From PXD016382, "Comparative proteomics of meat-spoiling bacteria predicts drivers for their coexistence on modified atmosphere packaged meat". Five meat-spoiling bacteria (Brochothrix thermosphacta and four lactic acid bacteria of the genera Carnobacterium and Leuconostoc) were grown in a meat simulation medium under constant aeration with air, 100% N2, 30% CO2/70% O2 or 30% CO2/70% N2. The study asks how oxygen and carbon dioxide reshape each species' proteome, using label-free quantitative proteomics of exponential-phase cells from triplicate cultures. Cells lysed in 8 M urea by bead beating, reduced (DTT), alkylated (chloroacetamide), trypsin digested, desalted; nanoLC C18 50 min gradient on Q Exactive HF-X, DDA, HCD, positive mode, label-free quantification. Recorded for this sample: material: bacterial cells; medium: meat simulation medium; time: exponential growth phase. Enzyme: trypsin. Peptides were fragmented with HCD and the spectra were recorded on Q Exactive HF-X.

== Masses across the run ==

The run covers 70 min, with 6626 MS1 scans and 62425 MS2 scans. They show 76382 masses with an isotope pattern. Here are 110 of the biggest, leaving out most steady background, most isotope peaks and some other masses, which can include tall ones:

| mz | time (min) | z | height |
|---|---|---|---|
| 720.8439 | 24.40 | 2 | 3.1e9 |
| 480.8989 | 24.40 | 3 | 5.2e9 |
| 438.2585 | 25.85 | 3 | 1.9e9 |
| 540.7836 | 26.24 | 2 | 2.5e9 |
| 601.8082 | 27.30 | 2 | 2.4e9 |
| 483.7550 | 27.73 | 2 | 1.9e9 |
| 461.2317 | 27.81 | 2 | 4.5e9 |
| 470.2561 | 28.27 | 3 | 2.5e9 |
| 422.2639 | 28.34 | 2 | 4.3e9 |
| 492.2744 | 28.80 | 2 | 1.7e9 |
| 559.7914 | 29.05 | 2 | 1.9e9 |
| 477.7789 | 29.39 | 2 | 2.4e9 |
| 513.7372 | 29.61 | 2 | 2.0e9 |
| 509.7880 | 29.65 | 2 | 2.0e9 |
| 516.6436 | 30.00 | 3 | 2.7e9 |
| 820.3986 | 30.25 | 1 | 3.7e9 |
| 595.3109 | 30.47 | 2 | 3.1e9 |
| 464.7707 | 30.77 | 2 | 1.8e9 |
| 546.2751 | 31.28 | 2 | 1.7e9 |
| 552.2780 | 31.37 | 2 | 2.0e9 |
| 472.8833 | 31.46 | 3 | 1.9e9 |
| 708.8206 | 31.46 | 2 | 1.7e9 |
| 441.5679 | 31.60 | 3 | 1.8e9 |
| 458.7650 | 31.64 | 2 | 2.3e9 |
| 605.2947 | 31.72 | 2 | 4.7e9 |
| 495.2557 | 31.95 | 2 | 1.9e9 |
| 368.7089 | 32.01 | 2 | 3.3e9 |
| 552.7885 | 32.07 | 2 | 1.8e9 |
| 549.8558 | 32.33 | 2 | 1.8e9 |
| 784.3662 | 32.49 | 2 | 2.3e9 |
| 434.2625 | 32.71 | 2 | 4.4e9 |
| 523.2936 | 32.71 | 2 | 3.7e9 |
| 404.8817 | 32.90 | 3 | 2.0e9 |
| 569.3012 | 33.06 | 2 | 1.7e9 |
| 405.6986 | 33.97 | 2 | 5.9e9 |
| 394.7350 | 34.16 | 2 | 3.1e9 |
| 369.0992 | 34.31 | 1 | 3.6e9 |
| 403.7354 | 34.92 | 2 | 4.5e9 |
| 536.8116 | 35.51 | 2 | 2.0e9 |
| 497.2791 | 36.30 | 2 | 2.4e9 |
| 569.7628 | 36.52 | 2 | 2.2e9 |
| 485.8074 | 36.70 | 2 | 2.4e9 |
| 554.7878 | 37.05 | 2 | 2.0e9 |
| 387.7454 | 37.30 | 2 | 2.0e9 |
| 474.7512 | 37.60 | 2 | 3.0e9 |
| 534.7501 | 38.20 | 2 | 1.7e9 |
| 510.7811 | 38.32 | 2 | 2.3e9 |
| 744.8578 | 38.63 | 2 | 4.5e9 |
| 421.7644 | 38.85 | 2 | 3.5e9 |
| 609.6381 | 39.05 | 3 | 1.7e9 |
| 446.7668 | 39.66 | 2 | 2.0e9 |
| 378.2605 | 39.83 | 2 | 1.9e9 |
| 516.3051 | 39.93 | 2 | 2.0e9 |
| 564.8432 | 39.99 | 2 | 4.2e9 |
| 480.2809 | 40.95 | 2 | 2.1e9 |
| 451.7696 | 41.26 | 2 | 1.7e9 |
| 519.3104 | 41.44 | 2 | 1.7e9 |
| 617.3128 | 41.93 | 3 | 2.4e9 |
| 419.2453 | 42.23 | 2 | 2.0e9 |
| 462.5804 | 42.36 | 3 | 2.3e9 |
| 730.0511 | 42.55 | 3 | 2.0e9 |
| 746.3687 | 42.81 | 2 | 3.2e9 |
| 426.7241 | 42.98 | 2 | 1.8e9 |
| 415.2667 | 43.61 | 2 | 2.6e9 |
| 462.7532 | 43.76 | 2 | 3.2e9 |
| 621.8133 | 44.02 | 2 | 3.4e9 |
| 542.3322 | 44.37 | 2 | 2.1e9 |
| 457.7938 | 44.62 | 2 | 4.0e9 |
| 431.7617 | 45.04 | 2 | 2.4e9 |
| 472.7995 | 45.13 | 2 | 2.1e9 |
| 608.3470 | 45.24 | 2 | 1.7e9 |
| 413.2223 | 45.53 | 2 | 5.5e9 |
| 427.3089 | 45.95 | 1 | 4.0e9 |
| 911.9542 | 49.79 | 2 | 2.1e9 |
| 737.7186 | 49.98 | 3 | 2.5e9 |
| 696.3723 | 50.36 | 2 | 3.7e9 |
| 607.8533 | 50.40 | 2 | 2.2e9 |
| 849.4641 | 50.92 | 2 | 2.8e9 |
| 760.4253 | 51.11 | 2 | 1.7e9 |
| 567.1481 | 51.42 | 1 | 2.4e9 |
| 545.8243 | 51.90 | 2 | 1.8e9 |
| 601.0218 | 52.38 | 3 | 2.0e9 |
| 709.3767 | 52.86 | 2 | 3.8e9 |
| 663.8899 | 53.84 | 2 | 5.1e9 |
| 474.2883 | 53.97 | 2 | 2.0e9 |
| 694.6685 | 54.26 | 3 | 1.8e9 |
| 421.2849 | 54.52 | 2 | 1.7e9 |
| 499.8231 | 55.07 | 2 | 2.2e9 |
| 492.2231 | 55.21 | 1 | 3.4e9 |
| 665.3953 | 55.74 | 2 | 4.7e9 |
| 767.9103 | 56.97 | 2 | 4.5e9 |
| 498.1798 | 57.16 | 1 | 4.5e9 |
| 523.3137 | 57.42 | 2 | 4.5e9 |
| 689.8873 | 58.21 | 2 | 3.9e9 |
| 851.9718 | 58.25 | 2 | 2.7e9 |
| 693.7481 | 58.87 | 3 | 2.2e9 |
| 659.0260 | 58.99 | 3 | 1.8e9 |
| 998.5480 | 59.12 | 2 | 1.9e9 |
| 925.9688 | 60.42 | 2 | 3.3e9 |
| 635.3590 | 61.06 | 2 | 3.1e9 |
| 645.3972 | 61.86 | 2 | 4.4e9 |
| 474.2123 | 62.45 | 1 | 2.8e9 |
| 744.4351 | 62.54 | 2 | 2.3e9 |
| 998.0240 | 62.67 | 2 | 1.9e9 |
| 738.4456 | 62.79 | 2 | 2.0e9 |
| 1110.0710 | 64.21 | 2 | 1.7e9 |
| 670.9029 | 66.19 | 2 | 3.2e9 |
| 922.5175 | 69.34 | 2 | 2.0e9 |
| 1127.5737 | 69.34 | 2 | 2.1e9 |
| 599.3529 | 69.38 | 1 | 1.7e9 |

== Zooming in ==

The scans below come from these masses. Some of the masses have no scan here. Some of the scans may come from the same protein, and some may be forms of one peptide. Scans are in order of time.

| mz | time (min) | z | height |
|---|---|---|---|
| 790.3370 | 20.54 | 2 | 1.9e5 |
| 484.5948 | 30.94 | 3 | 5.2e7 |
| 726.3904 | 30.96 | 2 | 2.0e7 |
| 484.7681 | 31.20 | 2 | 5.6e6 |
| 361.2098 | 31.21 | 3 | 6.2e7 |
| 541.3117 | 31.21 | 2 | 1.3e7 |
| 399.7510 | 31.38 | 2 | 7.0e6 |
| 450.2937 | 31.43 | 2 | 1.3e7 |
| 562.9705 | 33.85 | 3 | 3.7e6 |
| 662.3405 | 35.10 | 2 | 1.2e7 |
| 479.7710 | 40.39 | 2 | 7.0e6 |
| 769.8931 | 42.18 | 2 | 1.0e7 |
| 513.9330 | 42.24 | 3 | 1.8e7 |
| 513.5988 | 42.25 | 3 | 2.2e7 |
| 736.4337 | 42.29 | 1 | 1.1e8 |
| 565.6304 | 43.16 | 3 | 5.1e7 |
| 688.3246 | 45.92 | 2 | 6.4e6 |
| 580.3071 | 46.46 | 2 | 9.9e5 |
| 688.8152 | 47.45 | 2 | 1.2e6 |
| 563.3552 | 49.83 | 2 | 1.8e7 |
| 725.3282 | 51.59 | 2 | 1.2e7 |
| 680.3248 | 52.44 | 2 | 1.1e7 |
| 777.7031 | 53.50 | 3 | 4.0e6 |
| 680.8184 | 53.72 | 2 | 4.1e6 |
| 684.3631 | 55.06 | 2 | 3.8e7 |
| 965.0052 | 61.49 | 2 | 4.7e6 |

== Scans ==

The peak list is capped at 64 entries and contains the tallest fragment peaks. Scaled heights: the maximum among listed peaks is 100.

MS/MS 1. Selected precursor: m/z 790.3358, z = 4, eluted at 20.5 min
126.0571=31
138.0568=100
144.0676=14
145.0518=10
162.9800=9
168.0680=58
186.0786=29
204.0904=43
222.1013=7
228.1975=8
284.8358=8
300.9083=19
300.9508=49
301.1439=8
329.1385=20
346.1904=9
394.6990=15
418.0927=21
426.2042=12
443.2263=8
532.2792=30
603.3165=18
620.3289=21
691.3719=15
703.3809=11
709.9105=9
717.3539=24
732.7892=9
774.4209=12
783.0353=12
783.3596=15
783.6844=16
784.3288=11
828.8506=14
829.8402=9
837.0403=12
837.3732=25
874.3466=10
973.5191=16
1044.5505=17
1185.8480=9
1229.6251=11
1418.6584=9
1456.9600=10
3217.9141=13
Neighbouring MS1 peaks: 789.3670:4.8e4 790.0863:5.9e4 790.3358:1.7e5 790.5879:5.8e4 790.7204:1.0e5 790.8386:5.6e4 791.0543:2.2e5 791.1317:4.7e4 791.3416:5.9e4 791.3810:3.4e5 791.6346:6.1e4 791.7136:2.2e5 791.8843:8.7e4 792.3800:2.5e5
Peaks accounted for: no assignments
Candidates: no reliable match

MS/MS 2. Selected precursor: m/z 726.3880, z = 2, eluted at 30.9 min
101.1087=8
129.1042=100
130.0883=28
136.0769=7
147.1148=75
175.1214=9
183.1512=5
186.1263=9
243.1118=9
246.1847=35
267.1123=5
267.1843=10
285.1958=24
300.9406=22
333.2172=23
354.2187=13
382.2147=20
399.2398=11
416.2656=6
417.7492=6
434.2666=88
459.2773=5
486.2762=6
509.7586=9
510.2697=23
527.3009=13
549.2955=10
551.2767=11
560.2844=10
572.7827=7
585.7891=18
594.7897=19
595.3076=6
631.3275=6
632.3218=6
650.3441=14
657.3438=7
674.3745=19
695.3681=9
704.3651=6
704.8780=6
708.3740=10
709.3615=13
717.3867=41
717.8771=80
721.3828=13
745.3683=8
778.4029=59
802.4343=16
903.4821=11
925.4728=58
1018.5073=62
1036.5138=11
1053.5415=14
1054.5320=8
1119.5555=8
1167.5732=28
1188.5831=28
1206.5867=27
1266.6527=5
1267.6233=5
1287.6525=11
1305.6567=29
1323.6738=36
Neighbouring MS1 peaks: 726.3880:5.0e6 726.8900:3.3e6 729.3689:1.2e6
Peaks accounted for:
y1	147.1148
y2	246.1847
y3	333.2172
y4	434.2666
y5	549.2955
y6	650.3441
y7	721.3828
y8	778.4029
y9	925.4728
y10	1053.5415
y11	1167.5732
y12	1266.6527
y13	1323.6738
b2	186.1263
b3	285.1958
b4	399.2398
b5	527.3009
b6	674.3745
b8	802.4343
b9	903.4821
b10	1018.5073
b10^2	509.7586
b11	1119.5555
b11^2	560.2844
b12	1206.5867
b13	1305.6567
y1-18	129.1042
y1-17	130.0883
y10-17	1036.5138
b3-18	267.1843
b4-17	382.2147
b5-17	510.2697
b6-17	657.3438
b11-18^2	551.2767
b12-18	1188.5831
b12-18^2	594.7897
b13-18	1287.6525
a1	101.1087
precursor-18^2	717.3867
precursor-17^2	717.8771
int NQ	243.1118
Candidates:
  KGVNQFGATDTSVK: 99%
Source protein: Uncharacterized protein (RAK27_13545, A0AAW9K8W5)

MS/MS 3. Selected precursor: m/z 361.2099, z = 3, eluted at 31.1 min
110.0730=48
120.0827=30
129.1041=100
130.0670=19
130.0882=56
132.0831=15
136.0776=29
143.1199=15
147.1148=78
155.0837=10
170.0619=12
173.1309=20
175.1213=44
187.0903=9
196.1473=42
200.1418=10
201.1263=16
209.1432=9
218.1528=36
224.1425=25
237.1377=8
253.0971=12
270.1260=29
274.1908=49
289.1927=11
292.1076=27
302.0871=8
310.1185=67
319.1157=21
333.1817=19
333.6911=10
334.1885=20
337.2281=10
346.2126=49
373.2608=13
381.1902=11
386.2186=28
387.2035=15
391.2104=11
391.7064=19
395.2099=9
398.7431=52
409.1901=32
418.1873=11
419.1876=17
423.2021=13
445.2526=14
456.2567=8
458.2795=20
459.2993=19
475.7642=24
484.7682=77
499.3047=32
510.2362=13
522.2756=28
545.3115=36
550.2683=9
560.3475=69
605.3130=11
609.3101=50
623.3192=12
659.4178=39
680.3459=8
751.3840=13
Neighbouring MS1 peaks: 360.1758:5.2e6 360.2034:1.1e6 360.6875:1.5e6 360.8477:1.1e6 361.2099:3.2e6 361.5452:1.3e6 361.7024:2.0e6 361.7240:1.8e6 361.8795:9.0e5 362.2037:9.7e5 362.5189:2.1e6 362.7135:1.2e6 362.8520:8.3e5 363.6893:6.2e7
Peaks accounted for:
y1	147.1148
y2	218.1528
y3	289.1927
y4	346.2126
y5	459.2993
y6	560.3475
y7	659.4178
y8^2	398.7431
y9^2	456.2567
y10^2	484.7682
b4	423.2021
b5	522.2756
b6	623.3192
y1-18	129.1041
y1-17	130.0882
y2-18	200.1418
y2-17	201.1263
y10-18^2	475.7642
b6-18	605.3130
a2	143.1199
a4	395.2099
int GDH	310.1185
int GDHV	409.1901
immonium H	110.0730
Candidates:
  IGDHVTIGAAK: 99%
Source protein: ATP-dependent Clp protease ATP-binding subunit (RAK27_12115, A0AAW9JXQ5)

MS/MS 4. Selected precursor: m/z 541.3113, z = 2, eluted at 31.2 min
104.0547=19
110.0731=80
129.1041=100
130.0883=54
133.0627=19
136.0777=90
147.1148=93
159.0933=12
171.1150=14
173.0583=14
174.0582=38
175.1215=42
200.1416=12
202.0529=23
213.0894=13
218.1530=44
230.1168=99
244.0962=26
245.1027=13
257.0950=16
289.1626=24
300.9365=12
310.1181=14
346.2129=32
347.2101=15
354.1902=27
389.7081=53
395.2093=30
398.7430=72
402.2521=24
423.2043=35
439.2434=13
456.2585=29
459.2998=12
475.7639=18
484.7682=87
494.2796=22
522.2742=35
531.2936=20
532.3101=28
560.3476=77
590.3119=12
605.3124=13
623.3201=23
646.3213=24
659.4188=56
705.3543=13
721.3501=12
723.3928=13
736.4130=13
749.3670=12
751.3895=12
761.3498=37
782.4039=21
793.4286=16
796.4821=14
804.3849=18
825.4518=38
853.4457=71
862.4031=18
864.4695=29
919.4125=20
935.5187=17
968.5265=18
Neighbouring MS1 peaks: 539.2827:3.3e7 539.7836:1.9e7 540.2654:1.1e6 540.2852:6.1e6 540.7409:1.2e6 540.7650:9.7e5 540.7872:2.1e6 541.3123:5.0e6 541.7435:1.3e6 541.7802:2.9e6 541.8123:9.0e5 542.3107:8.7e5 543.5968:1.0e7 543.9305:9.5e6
The same neutral mass as scan 3, in a different charge state and at about the same time. The peaks in common include that scan's y2, y4, y5, y6, y7, y8^2, y9^2 and y10^2.
Peaks accounted for:
y1	147.1148
y2	218.1530
y4	346.2129
y5	459.2998
y6	560.3476
y7	659.4188
y8	796.4821
y8^2	398.7430
y9^2	456.2585
y10	968.5265
y10^2	484.7682
b2	171.1150
b4	423.2043
b5	522.2742
b6	623.3201
b7	736.4130
b8	793.4286
b9	864.4695
y1-18	129.1041
y1-17	130.0883
y2-18	200.1416
y10-18^2	475.7639
b6-18	605.3124
a4	395.2093
a5	494.2796
precursor-18^2	532.3101
int GD	173.0583
int GDH	310.1181
immonium H	110.0731
Candidates:
  IGDHVTIGAAK: 99%
Source protein: ATP-dependent Clp protease ATP-binding subunit (RAK27_12115, A0AAW9JXQ5)

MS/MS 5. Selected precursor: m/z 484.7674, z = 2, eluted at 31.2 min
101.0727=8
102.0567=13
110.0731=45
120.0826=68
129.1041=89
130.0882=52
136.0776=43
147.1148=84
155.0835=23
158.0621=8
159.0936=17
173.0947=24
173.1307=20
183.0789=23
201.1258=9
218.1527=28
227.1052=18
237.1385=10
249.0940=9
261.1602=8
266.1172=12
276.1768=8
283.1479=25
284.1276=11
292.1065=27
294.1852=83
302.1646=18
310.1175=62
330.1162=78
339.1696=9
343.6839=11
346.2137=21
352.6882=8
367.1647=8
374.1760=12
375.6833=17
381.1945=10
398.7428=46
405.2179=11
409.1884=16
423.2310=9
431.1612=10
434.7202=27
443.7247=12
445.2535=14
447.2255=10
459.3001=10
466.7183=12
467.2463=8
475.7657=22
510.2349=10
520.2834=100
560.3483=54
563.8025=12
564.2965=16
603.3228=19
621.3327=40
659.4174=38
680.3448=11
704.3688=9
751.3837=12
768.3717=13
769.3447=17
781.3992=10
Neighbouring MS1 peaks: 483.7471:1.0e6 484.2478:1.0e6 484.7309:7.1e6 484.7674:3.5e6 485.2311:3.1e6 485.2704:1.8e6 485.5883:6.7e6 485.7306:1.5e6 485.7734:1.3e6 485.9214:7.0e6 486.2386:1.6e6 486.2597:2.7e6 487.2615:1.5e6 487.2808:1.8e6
Relative to scan 3, this peptide measures about 113.09 Da lighter. The two peak together, so the shorter may have broken off the longer in the ion source. Shared peaks include that scan's y1, y2, y4, y5, y6, y7 and y8^2. Shifted by that mass: that scan's b4 to 310.1175 (b3 here), b5 to 409.1884 (b4 here), b6 to 510.2349 (b5 here).
Peaks accounted for:
y1	147.1148
y2	218.1527
y4	346.2137
y5	459.3001
y6	560.3483
y7	659.4174
y8^2	398.7428
b3	310.1175
b4	409.1884
b5	510.2349
b7	680.3448
b8	751.3837
y1-18	129.1041
y1-17	130.0882
y2-17	201.1258
b3-18	292.1065
a4	381.1945
precursor-18^2	475.7657
immonium H	110.0731
Candidates:
  GDHVTIGAAK: 99%
Source protein: ATP-dependent Clp protease ATP-binding subunit (RAK27_12115, A0AAW9JXQ5)

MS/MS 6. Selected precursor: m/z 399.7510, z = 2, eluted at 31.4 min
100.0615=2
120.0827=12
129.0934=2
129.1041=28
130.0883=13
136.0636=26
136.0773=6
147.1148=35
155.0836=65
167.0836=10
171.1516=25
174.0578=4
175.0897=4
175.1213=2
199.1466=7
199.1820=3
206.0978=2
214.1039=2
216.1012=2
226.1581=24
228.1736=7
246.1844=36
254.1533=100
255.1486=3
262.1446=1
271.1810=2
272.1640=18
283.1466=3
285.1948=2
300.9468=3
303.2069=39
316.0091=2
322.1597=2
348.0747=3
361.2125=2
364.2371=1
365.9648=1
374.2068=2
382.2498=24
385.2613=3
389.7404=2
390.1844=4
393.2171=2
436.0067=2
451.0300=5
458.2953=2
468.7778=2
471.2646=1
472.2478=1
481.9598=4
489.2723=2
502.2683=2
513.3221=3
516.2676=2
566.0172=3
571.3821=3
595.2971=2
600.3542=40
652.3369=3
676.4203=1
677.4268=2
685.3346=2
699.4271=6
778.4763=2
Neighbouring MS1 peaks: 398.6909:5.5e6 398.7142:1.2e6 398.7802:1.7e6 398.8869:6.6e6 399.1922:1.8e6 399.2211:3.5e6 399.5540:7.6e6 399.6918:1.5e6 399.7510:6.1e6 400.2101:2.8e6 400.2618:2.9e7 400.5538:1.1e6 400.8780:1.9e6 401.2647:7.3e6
Peaks accounted for:
y1	175.1213
y3	385.2613
y4	513.3221
y5	600.3542
y6	699.4271
b2	199.1466
y2-17	255.1486
a2	171.1516
Candidates:
  VVSQLPR: 90%
Source protein: 2-succinylbenzoate--CoA ligase (menE, A0AAW9JVI8)

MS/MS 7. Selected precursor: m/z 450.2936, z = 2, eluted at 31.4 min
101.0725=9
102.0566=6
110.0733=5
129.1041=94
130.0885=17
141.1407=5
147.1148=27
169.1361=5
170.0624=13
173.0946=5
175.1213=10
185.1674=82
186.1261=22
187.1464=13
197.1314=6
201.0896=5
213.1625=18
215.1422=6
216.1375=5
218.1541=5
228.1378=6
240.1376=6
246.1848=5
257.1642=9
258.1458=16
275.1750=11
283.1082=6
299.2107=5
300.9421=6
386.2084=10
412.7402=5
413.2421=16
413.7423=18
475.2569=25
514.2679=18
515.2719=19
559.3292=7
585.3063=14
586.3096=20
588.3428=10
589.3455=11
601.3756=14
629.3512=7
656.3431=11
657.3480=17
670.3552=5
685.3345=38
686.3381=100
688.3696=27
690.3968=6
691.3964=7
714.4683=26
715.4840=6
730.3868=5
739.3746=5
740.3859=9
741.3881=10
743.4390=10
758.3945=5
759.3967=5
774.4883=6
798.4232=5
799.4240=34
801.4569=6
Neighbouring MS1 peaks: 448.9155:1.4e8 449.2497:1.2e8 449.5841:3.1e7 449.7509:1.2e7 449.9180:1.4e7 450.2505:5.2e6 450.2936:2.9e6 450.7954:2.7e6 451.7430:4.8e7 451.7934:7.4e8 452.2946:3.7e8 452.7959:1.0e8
Peaks accounted for:
y1	147.1148
y2	246.1848
y5	601.3756
b2	186.1261
b3	299.2107
y1-18	129.1041
y1-17	130.0885
immonium Q	101.0725
Candidates:
  GKINIQVK: 90%
Source protein: ATP-dependent Clp protease ATP-binding subunit (RAK27_12115, A0AAW9JXQ5)
Likely also present: LREDAATLAEQK, 3+, precursor 448.92. Ions: y2 275.1750, y4 475.2569, b4 514.2679, b5 585.3063, y5 588.3428, b6 656.3431

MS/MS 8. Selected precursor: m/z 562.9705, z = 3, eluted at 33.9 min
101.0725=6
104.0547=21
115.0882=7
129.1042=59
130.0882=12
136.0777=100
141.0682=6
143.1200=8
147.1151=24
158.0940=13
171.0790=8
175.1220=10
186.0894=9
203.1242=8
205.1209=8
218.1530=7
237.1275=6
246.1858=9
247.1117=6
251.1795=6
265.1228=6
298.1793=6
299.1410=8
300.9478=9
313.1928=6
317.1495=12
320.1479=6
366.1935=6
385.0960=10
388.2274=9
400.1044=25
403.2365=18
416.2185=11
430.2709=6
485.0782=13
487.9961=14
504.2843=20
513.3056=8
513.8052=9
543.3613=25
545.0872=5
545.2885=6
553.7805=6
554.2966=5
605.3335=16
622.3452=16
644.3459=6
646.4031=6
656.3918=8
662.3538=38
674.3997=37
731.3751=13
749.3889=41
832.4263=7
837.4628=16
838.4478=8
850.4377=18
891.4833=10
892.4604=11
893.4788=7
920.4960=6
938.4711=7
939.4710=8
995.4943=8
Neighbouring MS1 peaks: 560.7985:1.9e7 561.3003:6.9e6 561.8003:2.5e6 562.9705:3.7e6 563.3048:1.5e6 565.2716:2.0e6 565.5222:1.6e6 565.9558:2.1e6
Peaks accounted for:
y1	147.1151
y2	218.1530
y4	403.2365
y5	504.2843
y6	605.3335
y7	662.3538
y8	749.3889
y9	850.4377
b4	430.2709
b5	543.3613
b6	674.3997
b7	837.4628
y1-18	129.1042
y1-17	130.0882
y7-18	644.3459
y8-18	731.3751
y8-18^2	366.1935
y9-18	832.4263
y10-18	995.4943
b6-18	656.3918
b8-18	920.4960
a6	646.4031
int GQ-28	158.0940
int GQ	186.0894
int YT-28	237.1275
int YT-18	247.1117
int YT	265.1228
int GTTG	317.1495
immonium Q	101.0725
immonium M	104.0547
immonium Y	136.0777
Candidates:
  KVTTIMYTSGTTGQAK: 99%
Source protein: 2-succinylbenzoate--CoA ligase (menE, A0AAW9JVI8)

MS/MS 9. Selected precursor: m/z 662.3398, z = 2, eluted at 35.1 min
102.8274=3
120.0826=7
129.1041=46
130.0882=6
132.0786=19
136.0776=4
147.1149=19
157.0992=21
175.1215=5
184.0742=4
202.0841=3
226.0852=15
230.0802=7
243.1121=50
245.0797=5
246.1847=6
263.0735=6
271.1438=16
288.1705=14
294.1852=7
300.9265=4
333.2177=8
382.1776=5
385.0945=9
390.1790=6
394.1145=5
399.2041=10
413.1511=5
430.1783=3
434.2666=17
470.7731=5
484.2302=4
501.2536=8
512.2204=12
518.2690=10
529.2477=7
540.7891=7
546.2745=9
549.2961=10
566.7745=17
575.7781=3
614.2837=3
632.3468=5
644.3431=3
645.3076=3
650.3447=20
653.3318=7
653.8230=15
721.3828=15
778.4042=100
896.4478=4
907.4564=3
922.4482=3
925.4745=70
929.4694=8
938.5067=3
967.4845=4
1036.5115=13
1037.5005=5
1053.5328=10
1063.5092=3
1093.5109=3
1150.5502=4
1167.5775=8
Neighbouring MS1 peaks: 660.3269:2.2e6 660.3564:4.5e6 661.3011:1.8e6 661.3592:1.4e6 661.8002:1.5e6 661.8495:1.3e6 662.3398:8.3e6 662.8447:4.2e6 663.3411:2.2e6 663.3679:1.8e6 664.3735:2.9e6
Relative to scan 2, the neutral mass is about 128.10 Da lighter. Recurring here: scan 2's y4, y5, y6, y7, y8, y9, y10 and y11. Shifted by that mass: scan 2's b3 to 157.0992 (b2 here), b4 to 271.1438 (b3 here), b5 to 399.2041 (b4 here), b6 to 546.2745 (b5 here).
Peaks accounted for:
y1	147.1149
y2	246.1847
y3	333.2177
y4	434.2666
y5	549.2961
y6	650.3447
y7	721.3828
y8	778.4042
y9	925.4745
y10	1053.5328
y11	1167.5775
b2	157.0992
b3	271.1438
b4	399.2041
b5	546.2745
y1-17	130.0882
y9-18	907.4564
y10-17	1036.5115
y10-18^2	518.2690
y11-17	1150.5502
y11-17^2	575.7781
b4-17	382.1776
b5-17	529.2477
a2	129.1041
precursor-18^2	653.3318
precursor-17^2	653.8230
int NQ	243.1121
immonium F	120.0826
Candidates:
  GVNQFGATDTSVK: 99%
Source protein: Uncharacterized protein (RAK27_13545, A0AAW9K8W5)

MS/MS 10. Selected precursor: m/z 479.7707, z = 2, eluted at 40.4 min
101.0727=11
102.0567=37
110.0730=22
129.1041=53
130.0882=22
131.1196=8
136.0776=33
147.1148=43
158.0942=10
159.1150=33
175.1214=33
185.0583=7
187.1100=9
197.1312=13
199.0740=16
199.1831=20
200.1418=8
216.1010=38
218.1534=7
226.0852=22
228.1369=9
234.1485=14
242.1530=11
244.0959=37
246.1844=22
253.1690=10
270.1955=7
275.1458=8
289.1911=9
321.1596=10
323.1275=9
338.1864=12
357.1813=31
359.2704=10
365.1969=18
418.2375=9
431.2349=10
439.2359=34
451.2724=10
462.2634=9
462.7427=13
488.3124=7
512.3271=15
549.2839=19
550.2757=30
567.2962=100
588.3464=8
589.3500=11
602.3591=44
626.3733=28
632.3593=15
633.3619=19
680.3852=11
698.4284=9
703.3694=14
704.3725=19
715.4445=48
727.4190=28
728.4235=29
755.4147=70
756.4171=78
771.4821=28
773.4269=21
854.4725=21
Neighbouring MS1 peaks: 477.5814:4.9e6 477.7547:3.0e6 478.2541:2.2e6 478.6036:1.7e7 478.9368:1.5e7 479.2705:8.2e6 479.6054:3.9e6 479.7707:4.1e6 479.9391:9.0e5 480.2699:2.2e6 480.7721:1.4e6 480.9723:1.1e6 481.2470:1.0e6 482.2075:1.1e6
Peaks accounted for:
y1	147.1148
y2	246.1844
y3	359.2704
y4	488.3124
y5	602.3591
y6	715.4445
b2	244.0959
b3	357.1813
y1-18	129.1041
y1-17	130.0882
b2-18	226.0852
a2	216.1010
immonium E	102.0567
Candidates:
  NELNEIVK: 99%
Source protein: ATP-dependent Clp protease ATP-binding subunit (RAK27_12115, A0AAW9JXQ5)

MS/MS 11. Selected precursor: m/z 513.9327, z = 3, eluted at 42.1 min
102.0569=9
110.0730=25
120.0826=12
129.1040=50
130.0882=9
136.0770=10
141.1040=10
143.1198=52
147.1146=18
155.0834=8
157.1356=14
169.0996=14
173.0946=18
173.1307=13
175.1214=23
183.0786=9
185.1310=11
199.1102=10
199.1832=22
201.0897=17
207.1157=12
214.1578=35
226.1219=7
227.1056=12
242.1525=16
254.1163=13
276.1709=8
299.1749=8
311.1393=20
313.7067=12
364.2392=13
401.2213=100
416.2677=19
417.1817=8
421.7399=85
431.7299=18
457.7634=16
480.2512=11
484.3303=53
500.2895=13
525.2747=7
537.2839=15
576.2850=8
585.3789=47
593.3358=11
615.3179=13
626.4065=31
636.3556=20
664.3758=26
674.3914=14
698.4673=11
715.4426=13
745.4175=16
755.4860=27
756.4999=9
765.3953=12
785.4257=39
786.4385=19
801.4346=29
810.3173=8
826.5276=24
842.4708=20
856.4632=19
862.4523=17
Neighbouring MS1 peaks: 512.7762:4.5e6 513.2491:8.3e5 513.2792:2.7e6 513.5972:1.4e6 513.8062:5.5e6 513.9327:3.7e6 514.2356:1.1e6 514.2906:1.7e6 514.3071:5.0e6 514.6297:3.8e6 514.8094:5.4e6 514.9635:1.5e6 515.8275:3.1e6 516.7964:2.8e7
Peaks accounted for:
y1	175.1214
y2	276.1709
y4	537.2839
y5	636.3556
y6	765.3953
y7	862.4523
y7^2	431.7299
b5	576.2850
b2-17	226.1219
immonium E	102.0569
immonium F	120.0826
Candidates:
  NKDFATPEVNFTR isolated at M+1: 90%
Source protein: Uncharacterized protein (RAK27_13545, A0AAW9K8W5)

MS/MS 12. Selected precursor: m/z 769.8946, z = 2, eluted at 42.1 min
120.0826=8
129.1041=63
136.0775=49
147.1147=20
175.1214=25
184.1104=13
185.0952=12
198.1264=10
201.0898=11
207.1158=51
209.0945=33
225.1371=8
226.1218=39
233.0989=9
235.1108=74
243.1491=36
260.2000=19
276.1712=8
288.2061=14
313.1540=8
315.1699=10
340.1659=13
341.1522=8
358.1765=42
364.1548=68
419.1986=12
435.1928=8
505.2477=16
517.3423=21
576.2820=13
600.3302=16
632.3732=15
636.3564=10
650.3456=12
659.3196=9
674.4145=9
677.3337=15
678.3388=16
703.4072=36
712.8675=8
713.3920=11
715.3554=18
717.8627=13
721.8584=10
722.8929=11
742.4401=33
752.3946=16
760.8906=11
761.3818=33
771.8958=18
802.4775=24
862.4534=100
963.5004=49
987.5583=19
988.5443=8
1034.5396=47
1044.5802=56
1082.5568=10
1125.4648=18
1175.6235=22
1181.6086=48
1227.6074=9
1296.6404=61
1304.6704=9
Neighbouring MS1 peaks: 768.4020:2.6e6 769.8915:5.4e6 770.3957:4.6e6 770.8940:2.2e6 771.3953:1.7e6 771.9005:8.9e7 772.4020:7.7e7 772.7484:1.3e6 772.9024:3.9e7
Peaks accounted for:
y1	175.1214
y2	276.1712
y5	636.3564
y7	862.4534
y8	963.5004
y9	1034.5396
y10	1181.6086
y11	1296.6404
y12^2	712.8675
b2	243.1491
b3	358.1765
b4	505.2477
b5	576.2820
b6	677.3337
b2-18	225.1371
b2-17	226.1218
b3-18	340.1659
b3-17	341.1522
b6-18	659.3196
precursor-18^2	760.8906
precursor-17^2	761.3818
int DFAT	435.1928
immonium F	120.0826
Candidates:
  NKDFATPEVNFTR: 99%
Source protein: Uncharacterized protein (RAK27_13545, A0AAW9K8W5)

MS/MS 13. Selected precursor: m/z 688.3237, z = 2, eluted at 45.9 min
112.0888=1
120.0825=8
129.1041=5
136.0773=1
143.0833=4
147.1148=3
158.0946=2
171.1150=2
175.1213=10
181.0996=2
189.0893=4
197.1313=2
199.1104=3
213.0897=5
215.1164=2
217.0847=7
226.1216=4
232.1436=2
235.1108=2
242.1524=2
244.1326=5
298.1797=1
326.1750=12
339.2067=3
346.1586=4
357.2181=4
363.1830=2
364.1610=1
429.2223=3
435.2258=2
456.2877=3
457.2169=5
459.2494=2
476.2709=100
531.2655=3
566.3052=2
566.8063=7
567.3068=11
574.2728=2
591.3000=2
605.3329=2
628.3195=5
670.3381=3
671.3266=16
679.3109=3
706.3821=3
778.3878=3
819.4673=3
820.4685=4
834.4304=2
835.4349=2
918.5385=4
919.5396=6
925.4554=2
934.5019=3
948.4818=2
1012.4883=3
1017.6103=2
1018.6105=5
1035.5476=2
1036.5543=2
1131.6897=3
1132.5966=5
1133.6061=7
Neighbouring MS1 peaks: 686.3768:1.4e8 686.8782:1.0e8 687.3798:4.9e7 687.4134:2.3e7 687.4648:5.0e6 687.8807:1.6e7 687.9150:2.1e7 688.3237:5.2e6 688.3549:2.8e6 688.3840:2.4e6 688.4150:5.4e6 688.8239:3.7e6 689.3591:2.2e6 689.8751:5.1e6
Peaks accounted for:
y1	147.1148
y6	679.3109
y7	778.3878
y8	925.4554
y9	1012.4883
b2	217.0847
y1-18	129.1041
a2	189.0893
immonium F	120.0825
Candidates:
  SEFSFVDM(+15.99)NGVK: 90%
Source protein: Uncharacterized protein (RAK27_13545, A0AAW9K8W5)
Likely also present: DKLVVLTGLSGSGK, 2+, precursor 687.41. Ions: b2 244.1326, b3 357.2181, y5 435.2258, b4 456.2877, y7 605.3329, y8 706.3821, y9 819.4673, y10 918.5385, y11 1017.6103

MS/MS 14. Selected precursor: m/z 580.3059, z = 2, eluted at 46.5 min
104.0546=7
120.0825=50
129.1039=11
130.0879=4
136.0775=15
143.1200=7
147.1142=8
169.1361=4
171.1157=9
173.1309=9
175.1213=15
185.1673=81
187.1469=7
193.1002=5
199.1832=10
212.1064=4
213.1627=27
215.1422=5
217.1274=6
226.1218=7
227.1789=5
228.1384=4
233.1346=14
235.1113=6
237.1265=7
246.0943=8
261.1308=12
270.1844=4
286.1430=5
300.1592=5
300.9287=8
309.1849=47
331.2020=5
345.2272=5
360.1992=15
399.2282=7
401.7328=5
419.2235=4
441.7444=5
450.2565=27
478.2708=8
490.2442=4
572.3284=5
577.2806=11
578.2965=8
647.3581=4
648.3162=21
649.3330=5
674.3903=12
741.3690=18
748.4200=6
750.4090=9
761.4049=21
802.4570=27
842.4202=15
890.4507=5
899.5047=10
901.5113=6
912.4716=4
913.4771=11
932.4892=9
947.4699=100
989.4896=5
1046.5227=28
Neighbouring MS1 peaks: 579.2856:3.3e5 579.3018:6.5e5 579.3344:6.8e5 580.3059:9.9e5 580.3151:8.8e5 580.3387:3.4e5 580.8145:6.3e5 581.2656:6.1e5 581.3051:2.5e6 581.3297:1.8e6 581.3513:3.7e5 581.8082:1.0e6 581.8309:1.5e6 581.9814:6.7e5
Peaks accounted for:
y1	147.1142
y5	578.2965
y6	741.3690
y7	842.4202
y8	989.4896
y9	1046.5227
b2	171.1157
y1-18	129.1039
y1-17	130.0879
a2	143.1200
immonium F	120.0825
immonium Y	136.0775
Candidates:
  LGFTYC(+57.02)GTLK: 90%
Source protein: N-acetyltransferase family protein (RAK27_14230, A0AAW9JSM4)
Likely also present: IVGELASWER, 2+, precursor 580.32. Ions: y1 175.1213, b2 213.1627, b3 270.1844, b4 399.2282, y3 490.2442, y4 577.2806, y5 648.3162, y6 761.4049, y7 890.4507, y8 947.4699

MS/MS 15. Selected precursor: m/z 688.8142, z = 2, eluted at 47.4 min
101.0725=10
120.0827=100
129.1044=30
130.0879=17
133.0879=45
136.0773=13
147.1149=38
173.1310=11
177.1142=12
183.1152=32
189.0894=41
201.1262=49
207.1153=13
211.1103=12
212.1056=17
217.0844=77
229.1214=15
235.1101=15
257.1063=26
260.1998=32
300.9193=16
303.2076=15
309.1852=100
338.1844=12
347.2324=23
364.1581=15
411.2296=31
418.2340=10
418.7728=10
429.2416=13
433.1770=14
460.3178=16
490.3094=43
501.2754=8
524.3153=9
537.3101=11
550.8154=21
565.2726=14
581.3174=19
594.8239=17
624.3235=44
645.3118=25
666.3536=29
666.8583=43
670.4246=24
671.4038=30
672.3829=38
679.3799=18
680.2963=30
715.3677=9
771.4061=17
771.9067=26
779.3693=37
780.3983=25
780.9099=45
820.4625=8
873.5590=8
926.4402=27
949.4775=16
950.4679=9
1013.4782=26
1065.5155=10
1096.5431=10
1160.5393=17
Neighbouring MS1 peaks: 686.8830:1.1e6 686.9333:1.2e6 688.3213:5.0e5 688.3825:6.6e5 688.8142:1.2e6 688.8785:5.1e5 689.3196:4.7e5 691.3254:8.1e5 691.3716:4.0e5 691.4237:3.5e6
Against scan 13, this peptide measures about 0.98 Da heavier. Recurring here: that scan's b2 and y1. Shifted by that mass: that scan's y6 to 680.2963, y7 to 779.3693, y8 to 926.4402, y9 to 1013.4782.
Peaks accounted for:
y1	147.1149
y3	303.2076
y4	418.2340
y5	565.2726
y6	680.2963
y7	779.3693
y8	926.4402
y9	1013.4782
y10	1160.5393
b2	217.0844
b3	364.1581
y1-18	129.1044
y1-17	130.0879
y5-64	501.2754
y7-64	715.3677
y9-64	949.4775
y10-64	1096.5431
b4-18	433.1770
a2	189.0894
immonium F	120.0827
Candidates:
  SEFSFVDM(+15.99)N(+0.98)GVK: 99%
Source protein: Uncharacterized protein (RAK27_13545, A0AAW9K8W5)

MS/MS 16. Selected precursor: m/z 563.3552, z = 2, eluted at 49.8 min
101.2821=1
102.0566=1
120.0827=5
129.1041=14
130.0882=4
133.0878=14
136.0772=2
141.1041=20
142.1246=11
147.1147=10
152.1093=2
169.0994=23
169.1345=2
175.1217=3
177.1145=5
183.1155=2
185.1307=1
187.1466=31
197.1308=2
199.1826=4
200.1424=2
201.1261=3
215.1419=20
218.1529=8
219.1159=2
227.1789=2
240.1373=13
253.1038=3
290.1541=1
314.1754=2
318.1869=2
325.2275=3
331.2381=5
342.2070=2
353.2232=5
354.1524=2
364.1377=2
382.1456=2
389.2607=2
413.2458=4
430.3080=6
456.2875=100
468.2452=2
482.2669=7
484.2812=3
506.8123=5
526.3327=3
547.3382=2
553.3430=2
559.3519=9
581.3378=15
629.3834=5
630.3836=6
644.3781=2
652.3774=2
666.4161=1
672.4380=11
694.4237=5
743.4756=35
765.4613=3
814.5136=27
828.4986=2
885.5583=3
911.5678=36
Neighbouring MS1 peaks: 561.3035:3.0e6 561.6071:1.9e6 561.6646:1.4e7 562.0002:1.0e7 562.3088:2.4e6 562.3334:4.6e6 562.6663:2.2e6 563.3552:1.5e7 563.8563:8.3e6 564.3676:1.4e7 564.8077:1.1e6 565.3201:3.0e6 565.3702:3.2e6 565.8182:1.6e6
Peaks accounted for:
y1	147.1147
y2	218.1529
y3	331.2381
y4	430.3080
y5	559.3519
y6	672.4380
y7	743.4756
y8	814.5136
y9	911.5678
y9^2	456.2875
y10^2	506.8123
b2	215.1419
y1-18	129.1041
y1-17	130.0882
y2-18	200.1424
y2-17	201.1261
b2-18	197.1308
a2	187.1466
int PA-28	141.1041
int PA	169.0994
int AI	185.1307
int PAA	240.1373
int AIE	314.1754
int IEV	342.2070
int PAAI	353.2232
int AIEV	413.2458
int PAAIE	482.2669
int PAAIEV	581.3378
immonium E	102.0566
Candidates:
  ITPAAIEVIAK: 99%
Source protein: ATP-dependent Clp protease ATP-binding subunit (RAK27_12115, A0AAW9JXQ5)

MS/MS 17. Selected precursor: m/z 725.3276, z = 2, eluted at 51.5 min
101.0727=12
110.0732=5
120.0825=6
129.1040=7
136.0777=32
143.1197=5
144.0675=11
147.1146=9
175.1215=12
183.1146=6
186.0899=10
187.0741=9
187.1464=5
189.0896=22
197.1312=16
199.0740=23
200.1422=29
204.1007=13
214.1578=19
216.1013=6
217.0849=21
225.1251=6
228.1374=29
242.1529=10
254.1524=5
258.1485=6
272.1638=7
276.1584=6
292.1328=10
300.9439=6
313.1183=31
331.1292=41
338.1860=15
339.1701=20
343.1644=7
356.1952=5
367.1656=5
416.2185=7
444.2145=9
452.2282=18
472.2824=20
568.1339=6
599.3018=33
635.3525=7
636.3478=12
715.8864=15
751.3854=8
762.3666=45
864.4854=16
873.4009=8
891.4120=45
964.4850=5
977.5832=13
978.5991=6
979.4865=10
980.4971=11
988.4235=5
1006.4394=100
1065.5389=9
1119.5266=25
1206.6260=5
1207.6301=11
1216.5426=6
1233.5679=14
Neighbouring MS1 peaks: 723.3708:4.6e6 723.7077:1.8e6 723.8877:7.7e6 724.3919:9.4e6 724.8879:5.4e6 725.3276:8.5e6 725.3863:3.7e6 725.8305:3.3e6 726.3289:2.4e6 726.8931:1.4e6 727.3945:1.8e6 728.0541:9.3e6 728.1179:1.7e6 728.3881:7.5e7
Peaks accounted for:
y1	175.1215
y2	338.1860
y3	452.2282
y4	599.3018
y5	762.3666
y6	891.4120
y7	1006.4394
y8	1119.5266
y9	1233.5679
b2	217.0849
b3	331.1292
b4	444.2145
y6-18	873.4009
y7-18	988.4235
y9-17	1216.5426
b2-18	199.0740
b3-18	313.1183
a2	189.0896
a4	416.2185
int NL-28	200.1422
int TN	216.1013
int NL	228.1374
int NLD	343.1644
immonium F	120.0825
immonium Y	136.0777
Candidates:
  DTNLDEYFNYR: 99%
Source protein: Uncharacterized protein (RAK27_13545, A0AAW9K8W5)

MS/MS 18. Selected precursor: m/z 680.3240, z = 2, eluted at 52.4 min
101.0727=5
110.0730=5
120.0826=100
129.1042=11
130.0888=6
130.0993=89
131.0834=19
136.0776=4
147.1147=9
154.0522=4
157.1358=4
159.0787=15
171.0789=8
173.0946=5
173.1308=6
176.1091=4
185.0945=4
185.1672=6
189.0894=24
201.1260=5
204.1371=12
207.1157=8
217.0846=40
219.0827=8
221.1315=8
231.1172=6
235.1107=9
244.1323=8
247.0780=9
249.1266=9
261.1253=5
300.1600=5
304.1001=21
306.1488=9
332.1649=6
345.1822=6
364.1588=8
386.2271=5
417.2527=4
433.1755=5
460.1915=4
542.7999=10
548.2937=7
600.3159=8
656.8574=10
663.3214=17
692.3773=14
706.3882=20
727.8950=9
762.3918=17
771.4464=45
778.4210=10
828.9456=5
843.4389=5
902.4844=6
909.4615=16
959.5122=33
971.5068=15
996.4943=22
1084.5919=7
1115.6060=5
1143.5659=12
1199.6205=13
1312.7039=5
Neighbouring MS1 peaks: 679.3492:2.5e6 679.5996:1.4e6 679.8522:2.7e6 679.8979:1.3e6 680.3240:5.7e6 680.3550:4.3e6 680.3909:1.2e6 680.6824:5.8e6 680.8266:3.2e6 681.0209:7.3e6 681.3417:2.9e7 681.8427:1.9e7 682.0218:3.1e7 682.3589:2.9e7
Compared with scan 13, this peptide measures about 16.00 Da lighter. Shared peaks include that scan's b2 and y1. Shifted by that mass: scan 13's y6 to 663.3214, y7 to 762.3918, y8 to 909.4615, y9 to 996.4943.
Peaks accounted for:
y1	147.1147
y4	417.2527
y5	548.2937
y6	663.3214
y6^2	332.1649
y7	762.3918
y8	909.4615
y9	996.4943
y10	1143.5659
b2	217.0846
b3	364.1588
y1-18	129.1042
y1-17	130.0888
b4-18	433.1755
a2	189.0894
int VDMN	460.1915
immonium F	120.0826
Candidates:
  SEFSFVDMNGVK: 99%
Source protein: Uncharacterized protein (RAK27_13545, A0AAW9K8W5)

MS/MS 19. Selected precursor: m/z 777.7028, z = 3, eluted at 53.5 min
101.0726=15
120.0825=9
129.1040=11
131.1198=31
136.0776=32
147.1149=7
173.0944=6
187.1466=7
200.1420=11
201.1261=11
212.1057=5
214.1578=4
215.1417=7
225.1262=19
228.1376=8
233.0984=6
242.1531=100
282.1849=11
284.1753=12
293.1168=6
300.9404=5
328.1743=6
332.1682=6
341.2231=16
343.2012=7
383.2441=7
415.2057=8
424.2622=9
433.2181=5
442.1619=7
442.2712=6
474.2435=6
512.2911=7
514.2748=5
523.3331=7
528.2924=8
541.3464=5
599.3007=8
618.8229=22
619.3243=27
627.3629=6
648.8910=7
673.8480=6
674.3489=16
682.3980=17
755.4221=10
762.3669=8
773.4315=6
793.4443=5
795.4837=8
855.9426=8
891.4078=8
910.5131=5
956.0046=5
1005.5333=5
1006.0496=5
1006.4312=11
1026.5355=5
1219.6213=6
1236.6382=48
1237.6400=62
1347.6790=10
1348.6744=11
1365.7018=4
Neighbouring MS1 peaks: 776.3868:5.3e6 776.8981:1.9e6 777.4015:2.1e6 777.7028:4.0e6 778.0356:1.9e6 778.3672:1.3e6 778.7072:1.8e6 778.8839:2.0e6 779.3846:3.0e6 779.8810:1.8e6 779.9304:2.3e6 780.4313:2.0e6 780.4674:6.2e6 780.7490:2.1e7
Against scan 17, this peptide measures about 881.45 Da heavier. Shared peaks include scan 17's y4, y5, y6 and y7.
Peaks accounted for:
y4	599.3007
y5	762.3669
y6	891.4078
y7	1006.4312
immonium F	120.0825
immonium Y	136.0776
Candidates:
  AAYETAFKDTNLDEYFNYR: 60%
  something unlisted: 40%
Source protein: Uncharacterized protein (RAK27_13545, A0AAW9K8W5), if the peptide is right

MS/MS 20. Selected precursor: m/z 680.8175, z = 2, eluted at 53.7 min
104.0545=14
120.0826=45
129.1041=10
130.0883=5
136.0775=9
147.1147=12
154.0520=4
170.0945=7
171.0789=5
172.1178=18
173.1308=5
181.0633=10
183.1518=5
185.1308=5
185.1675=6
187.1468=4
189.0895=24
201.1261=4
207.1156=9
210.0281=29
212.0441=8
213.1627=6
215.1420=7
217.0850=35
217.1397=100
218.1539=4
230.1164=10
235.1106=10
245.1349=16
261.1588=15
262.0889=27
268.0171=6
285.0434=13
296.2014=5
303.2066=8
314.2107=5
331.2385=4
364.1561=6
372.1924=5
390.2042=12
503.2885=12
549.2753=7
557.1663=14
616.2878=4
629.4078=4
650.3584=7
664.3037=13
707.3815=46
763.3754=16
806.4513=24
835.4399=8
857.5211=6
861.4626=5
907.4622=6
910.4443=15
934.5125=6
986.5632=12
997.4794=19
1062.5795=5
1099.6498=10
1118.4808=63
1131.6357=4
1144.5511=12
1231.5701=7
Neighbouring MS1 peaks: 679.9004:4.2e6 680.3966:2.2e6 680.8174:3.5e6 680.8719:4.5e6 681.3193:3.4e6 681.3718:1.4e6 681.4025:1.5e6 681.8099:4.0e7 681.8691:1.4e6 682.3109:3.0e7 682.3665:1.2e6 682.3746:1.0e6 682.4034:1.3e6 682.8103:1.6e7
Compared with scan 18, the neutral mass is about 0.99 Da heavier. The peaks in common include that scan's b2, b3 and y1. Shifted by that mass: scan 18's y5 to 549.2753, y6 to 664.3037, y7 to 763.3754, y8 to 910.4443, y9 to 997.4794.
Peaks accounted for:
y1	147.1147
y3	303.2066
y5	549.2753
y6	664.3037
y7	763.3754
y8	910.4443
y9	997.4794
y10	1144.5511
b2	217.0850
b3	364.1561
y1-18	129.1041
y1-17	130.0883
a2	189.0895
immonium M	104.0545
immonium F	120.0826
Candidates:
  SEFSFVDMN(+0.98)GVK: 95%
Source protein: Uncharacterized protein (RAK27_13545, A0AAW9K8W5)

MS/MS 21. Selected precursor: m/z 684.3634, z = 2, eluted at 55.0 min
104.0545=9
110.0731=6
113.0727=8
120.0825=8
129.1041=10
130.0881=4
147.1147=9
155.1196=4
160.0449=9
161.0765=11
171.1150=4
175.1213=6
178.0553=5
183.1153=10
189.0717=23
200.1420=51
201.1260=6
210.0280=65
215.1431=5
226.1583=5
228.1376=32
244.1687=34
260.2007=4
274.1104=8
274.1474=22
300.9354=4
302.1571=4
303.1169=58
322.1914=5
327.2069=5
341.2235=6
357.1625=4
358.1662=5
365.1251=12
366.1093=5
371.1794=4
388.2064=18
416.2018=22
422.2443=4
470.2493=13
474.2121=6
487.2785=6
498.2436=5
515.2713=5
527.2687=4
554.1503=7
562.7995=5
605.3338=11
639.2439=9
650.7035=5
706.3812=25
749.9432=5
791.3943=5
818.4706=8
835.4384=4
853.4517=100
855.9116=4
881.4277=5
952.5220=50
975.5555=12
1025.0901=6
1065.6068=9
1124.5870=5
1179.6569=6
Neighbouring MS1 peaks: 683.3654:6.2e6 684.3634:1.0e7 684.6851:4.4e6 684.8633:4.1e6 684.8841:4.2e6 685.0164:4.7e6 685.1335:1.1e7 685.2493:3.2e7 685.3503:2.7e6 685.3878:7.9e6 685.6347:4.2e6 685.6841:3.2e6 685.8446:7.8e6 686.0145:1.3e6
Peaks accounted for:
y1	175.1213
y5	605.3338
y6	706.3812
y7	853.4517
y8	952.5220
y9	1065.6068
y10	1179.6569
b2	189.0717
b3	303.1169
b4	416.2018
b5	515.2713
y7-18	835.4384
b5-17	498.2436
a2	161.0765
a4	388.2064
a5	487.2785
int NL-28	200.1420
int LT	215.1431
int NL	228.1376
int NLV	327.2069
immonium M	104.0545
immonium F	120.0825
Candidates:
  GMNLVFTSELTR: 99%
Source protein: Uncharacterized protein (RAK27_13545, A0AAW9K8W5)

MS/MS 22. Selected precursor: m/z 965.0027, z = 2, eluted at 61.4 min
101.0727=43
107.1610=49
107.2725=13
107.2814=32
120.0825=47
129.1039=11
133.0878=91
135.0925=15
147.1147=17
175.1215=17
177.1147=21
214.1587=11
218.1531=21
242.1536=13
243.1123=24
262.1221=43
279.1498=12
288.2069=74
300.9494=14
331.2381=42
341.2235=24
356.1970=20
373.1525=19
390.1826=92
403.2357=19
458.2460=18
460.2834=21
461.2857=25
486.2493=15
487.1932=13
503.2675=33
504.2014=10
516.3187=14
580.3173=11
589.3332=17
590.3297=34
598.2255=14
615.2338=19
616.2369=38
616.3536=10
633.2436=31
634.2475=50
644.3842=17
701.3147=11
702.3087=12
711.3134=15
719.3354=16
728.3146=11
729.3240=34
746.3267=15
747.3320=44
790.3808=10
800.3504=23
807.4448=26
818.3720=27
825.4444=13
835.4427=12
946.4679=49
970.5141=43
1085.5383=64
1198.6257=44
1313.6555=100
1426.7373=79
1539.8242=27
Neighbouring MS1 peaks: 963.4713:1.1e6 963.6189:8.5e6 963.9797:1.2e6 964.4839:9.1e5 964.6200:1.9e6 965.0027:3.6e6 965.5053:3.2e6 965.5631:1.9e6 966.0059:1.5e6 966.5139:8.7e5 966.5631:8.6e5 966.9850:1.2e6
Peaks accounted for:
y1	175.1215
y2	288.2069
y3	403.2357
y4	516.3187
y5	644.3842
y6	807.4448
y7	970.5141
y8	1085.5383
y9	1198.6257
y10	1313.6555
y11	1426.7373
y12	1539.8242
b2	262.1221
b3	390.1826
b4	503.2675
b5	616.3536
y13-18^2	825.4444
b3-17	373.1525
int QL-28	214.1587
int QL	242.1536
int NQ	243.1123
int NQL	356.1970
immonium Q	101.0727
immonium F	120.0825
Candidates:
  FNQLLDLDYYQLDLR: 99%
Source protein: N-acetyltransferase family protein (RAK27_14230, A0AAW9JSM4)

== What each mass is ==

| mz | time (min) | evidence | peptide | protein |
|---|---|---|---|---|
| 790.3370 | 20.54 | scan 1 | no label | - |
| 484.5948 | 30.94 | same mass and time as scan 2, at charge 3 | KGVNQFGATDTSVK | Uncharacterized protein (A0AAW9K8W5) |
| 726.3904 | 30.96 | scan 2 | KGVNQFGATDTSVK | Uncharacterized protein (A0AAW9K8W5) |
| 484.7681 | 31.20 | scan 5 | GDHVTIGAAK | ATP-dependent Clp protease ATP-binding subunit (A0AAW9JXQ5) |
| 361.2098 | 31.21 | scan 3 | IGDHVTIGAAK | ATP-dependent Clp protease ATP-binding subunit (A0AAW9JXQ5) |
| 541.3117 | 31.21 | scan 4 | IGDHVTIGAAK | ATP-dependent Clp protease ATP-binding subunit (A0AAW9JXQ5) |
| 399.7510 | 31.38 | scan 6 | VVSQLPR | menE |
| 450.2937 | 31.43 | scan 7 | GKINIQVK | ATP-dependent Clp protease ATP-binding subunit (A0AAW9JXQ5) |
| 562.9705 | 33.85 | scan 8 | KVTTIMYTSGTTGQAK | menE |
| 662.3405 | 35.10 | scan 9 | GVNQFGATDTSVK | Uncharacterized protein (A0AAW9K8W5) |
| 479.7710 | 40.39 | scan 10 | NELNEIVK | ATP-dependent Clp protease ATP-binding subunit (A0AAW9JXQ5) |
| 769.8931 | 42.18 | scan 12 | NKDFATPEVNFTR | Uncharacterized protein (A0AAW9K8W5) |
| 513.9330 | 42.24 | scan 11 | NKDFATPEVNFTR isolated at M+1 | Uncharacterized protein (A0AAW9K8W5) |
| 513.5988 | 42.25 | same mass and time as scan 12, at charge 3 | NKDFATPEVNFTR | Uncharacterized protein (A0AAW9K8W5) |
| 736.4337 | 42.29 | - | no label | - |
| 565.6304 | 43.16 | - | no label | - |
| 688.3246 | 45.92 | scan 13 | SEFSFVDM(+15.99)NGVK | Uncharacterized protein (A0AAW9K8W5) |
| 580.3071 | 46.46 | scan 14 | LGFTYC(+57.02)GTLK | N-acetyltransferase family protein (A0AAW9JSM4) |
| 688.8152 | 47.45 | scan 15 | SEFSFVDM(+15.99)N(+0.98)GVK | Uncharacterized protein (A0AAW9K8W5) |
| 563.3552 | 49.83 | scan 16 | ITPAAIEVIAK | ATP-dependent Clp protease ATP-binding subunit (A0AAW9JXQ5) |
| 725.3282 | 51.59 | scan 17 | DTNLDEYFNYR | Uncharacterized protein (A0AAW9K8W5) |
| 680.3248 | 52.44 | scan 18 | SEFSFVDMNGVK | Uncharacterized protein (A0AAW9K8W5) |
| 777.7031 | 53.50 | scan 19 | AAYETAFKDTNLDEYFNYR (uncertain) | Uncharacterized protein (A0AAW9K8W5), if the peptide is right |
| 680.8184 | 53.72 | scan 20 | SEFSFVDMN(+0.98)GVK | Uncharacterized protein (A0AAW9K8W5) |
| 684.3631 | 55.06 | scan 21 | GMNLVFTSELTR | Uncharacterized protein (A0AAW9K8W5) |
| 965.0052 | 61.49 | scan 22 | FNQLLDLDYYQLDLR | N-acetyltransferase family protein (A0AAW9JSM4) |

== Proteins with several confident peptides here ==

- Scans 2, 9, 11, 12, 13, 15, 17, 18, 20 and 21: 6 peptides of Uncharacterized protein (RAK27_13545, A0AAW9K8W5). These scans cover residues 199-236, 284-294 and 311-323 of its 324 residues. Scan 19 may belong here too.
- Scans 3, 4, 5, 7, 10 and 16: 5 peptides of ATP-dependent Clp protease ATP-binding subunit (RAK27_12115, A0AAW9JXQ5). These scans cover residues 727-734, 753-763 and 798-816 of its 830 residues.
- Scans 6 and 8: 2 peptides of 2-succinylbenzoate--CoA ligase (menE, A0AAW9JVI8). These scans cover residues 146-161 and 462-468 of its 480 residues.
- Scans 14 and 22: 2 peptides of N-acetyltransferase family protein (RAK27_14230, A0AAW9JSM4). These scans cover residues 133-142 and 148-162 of its 165 residues.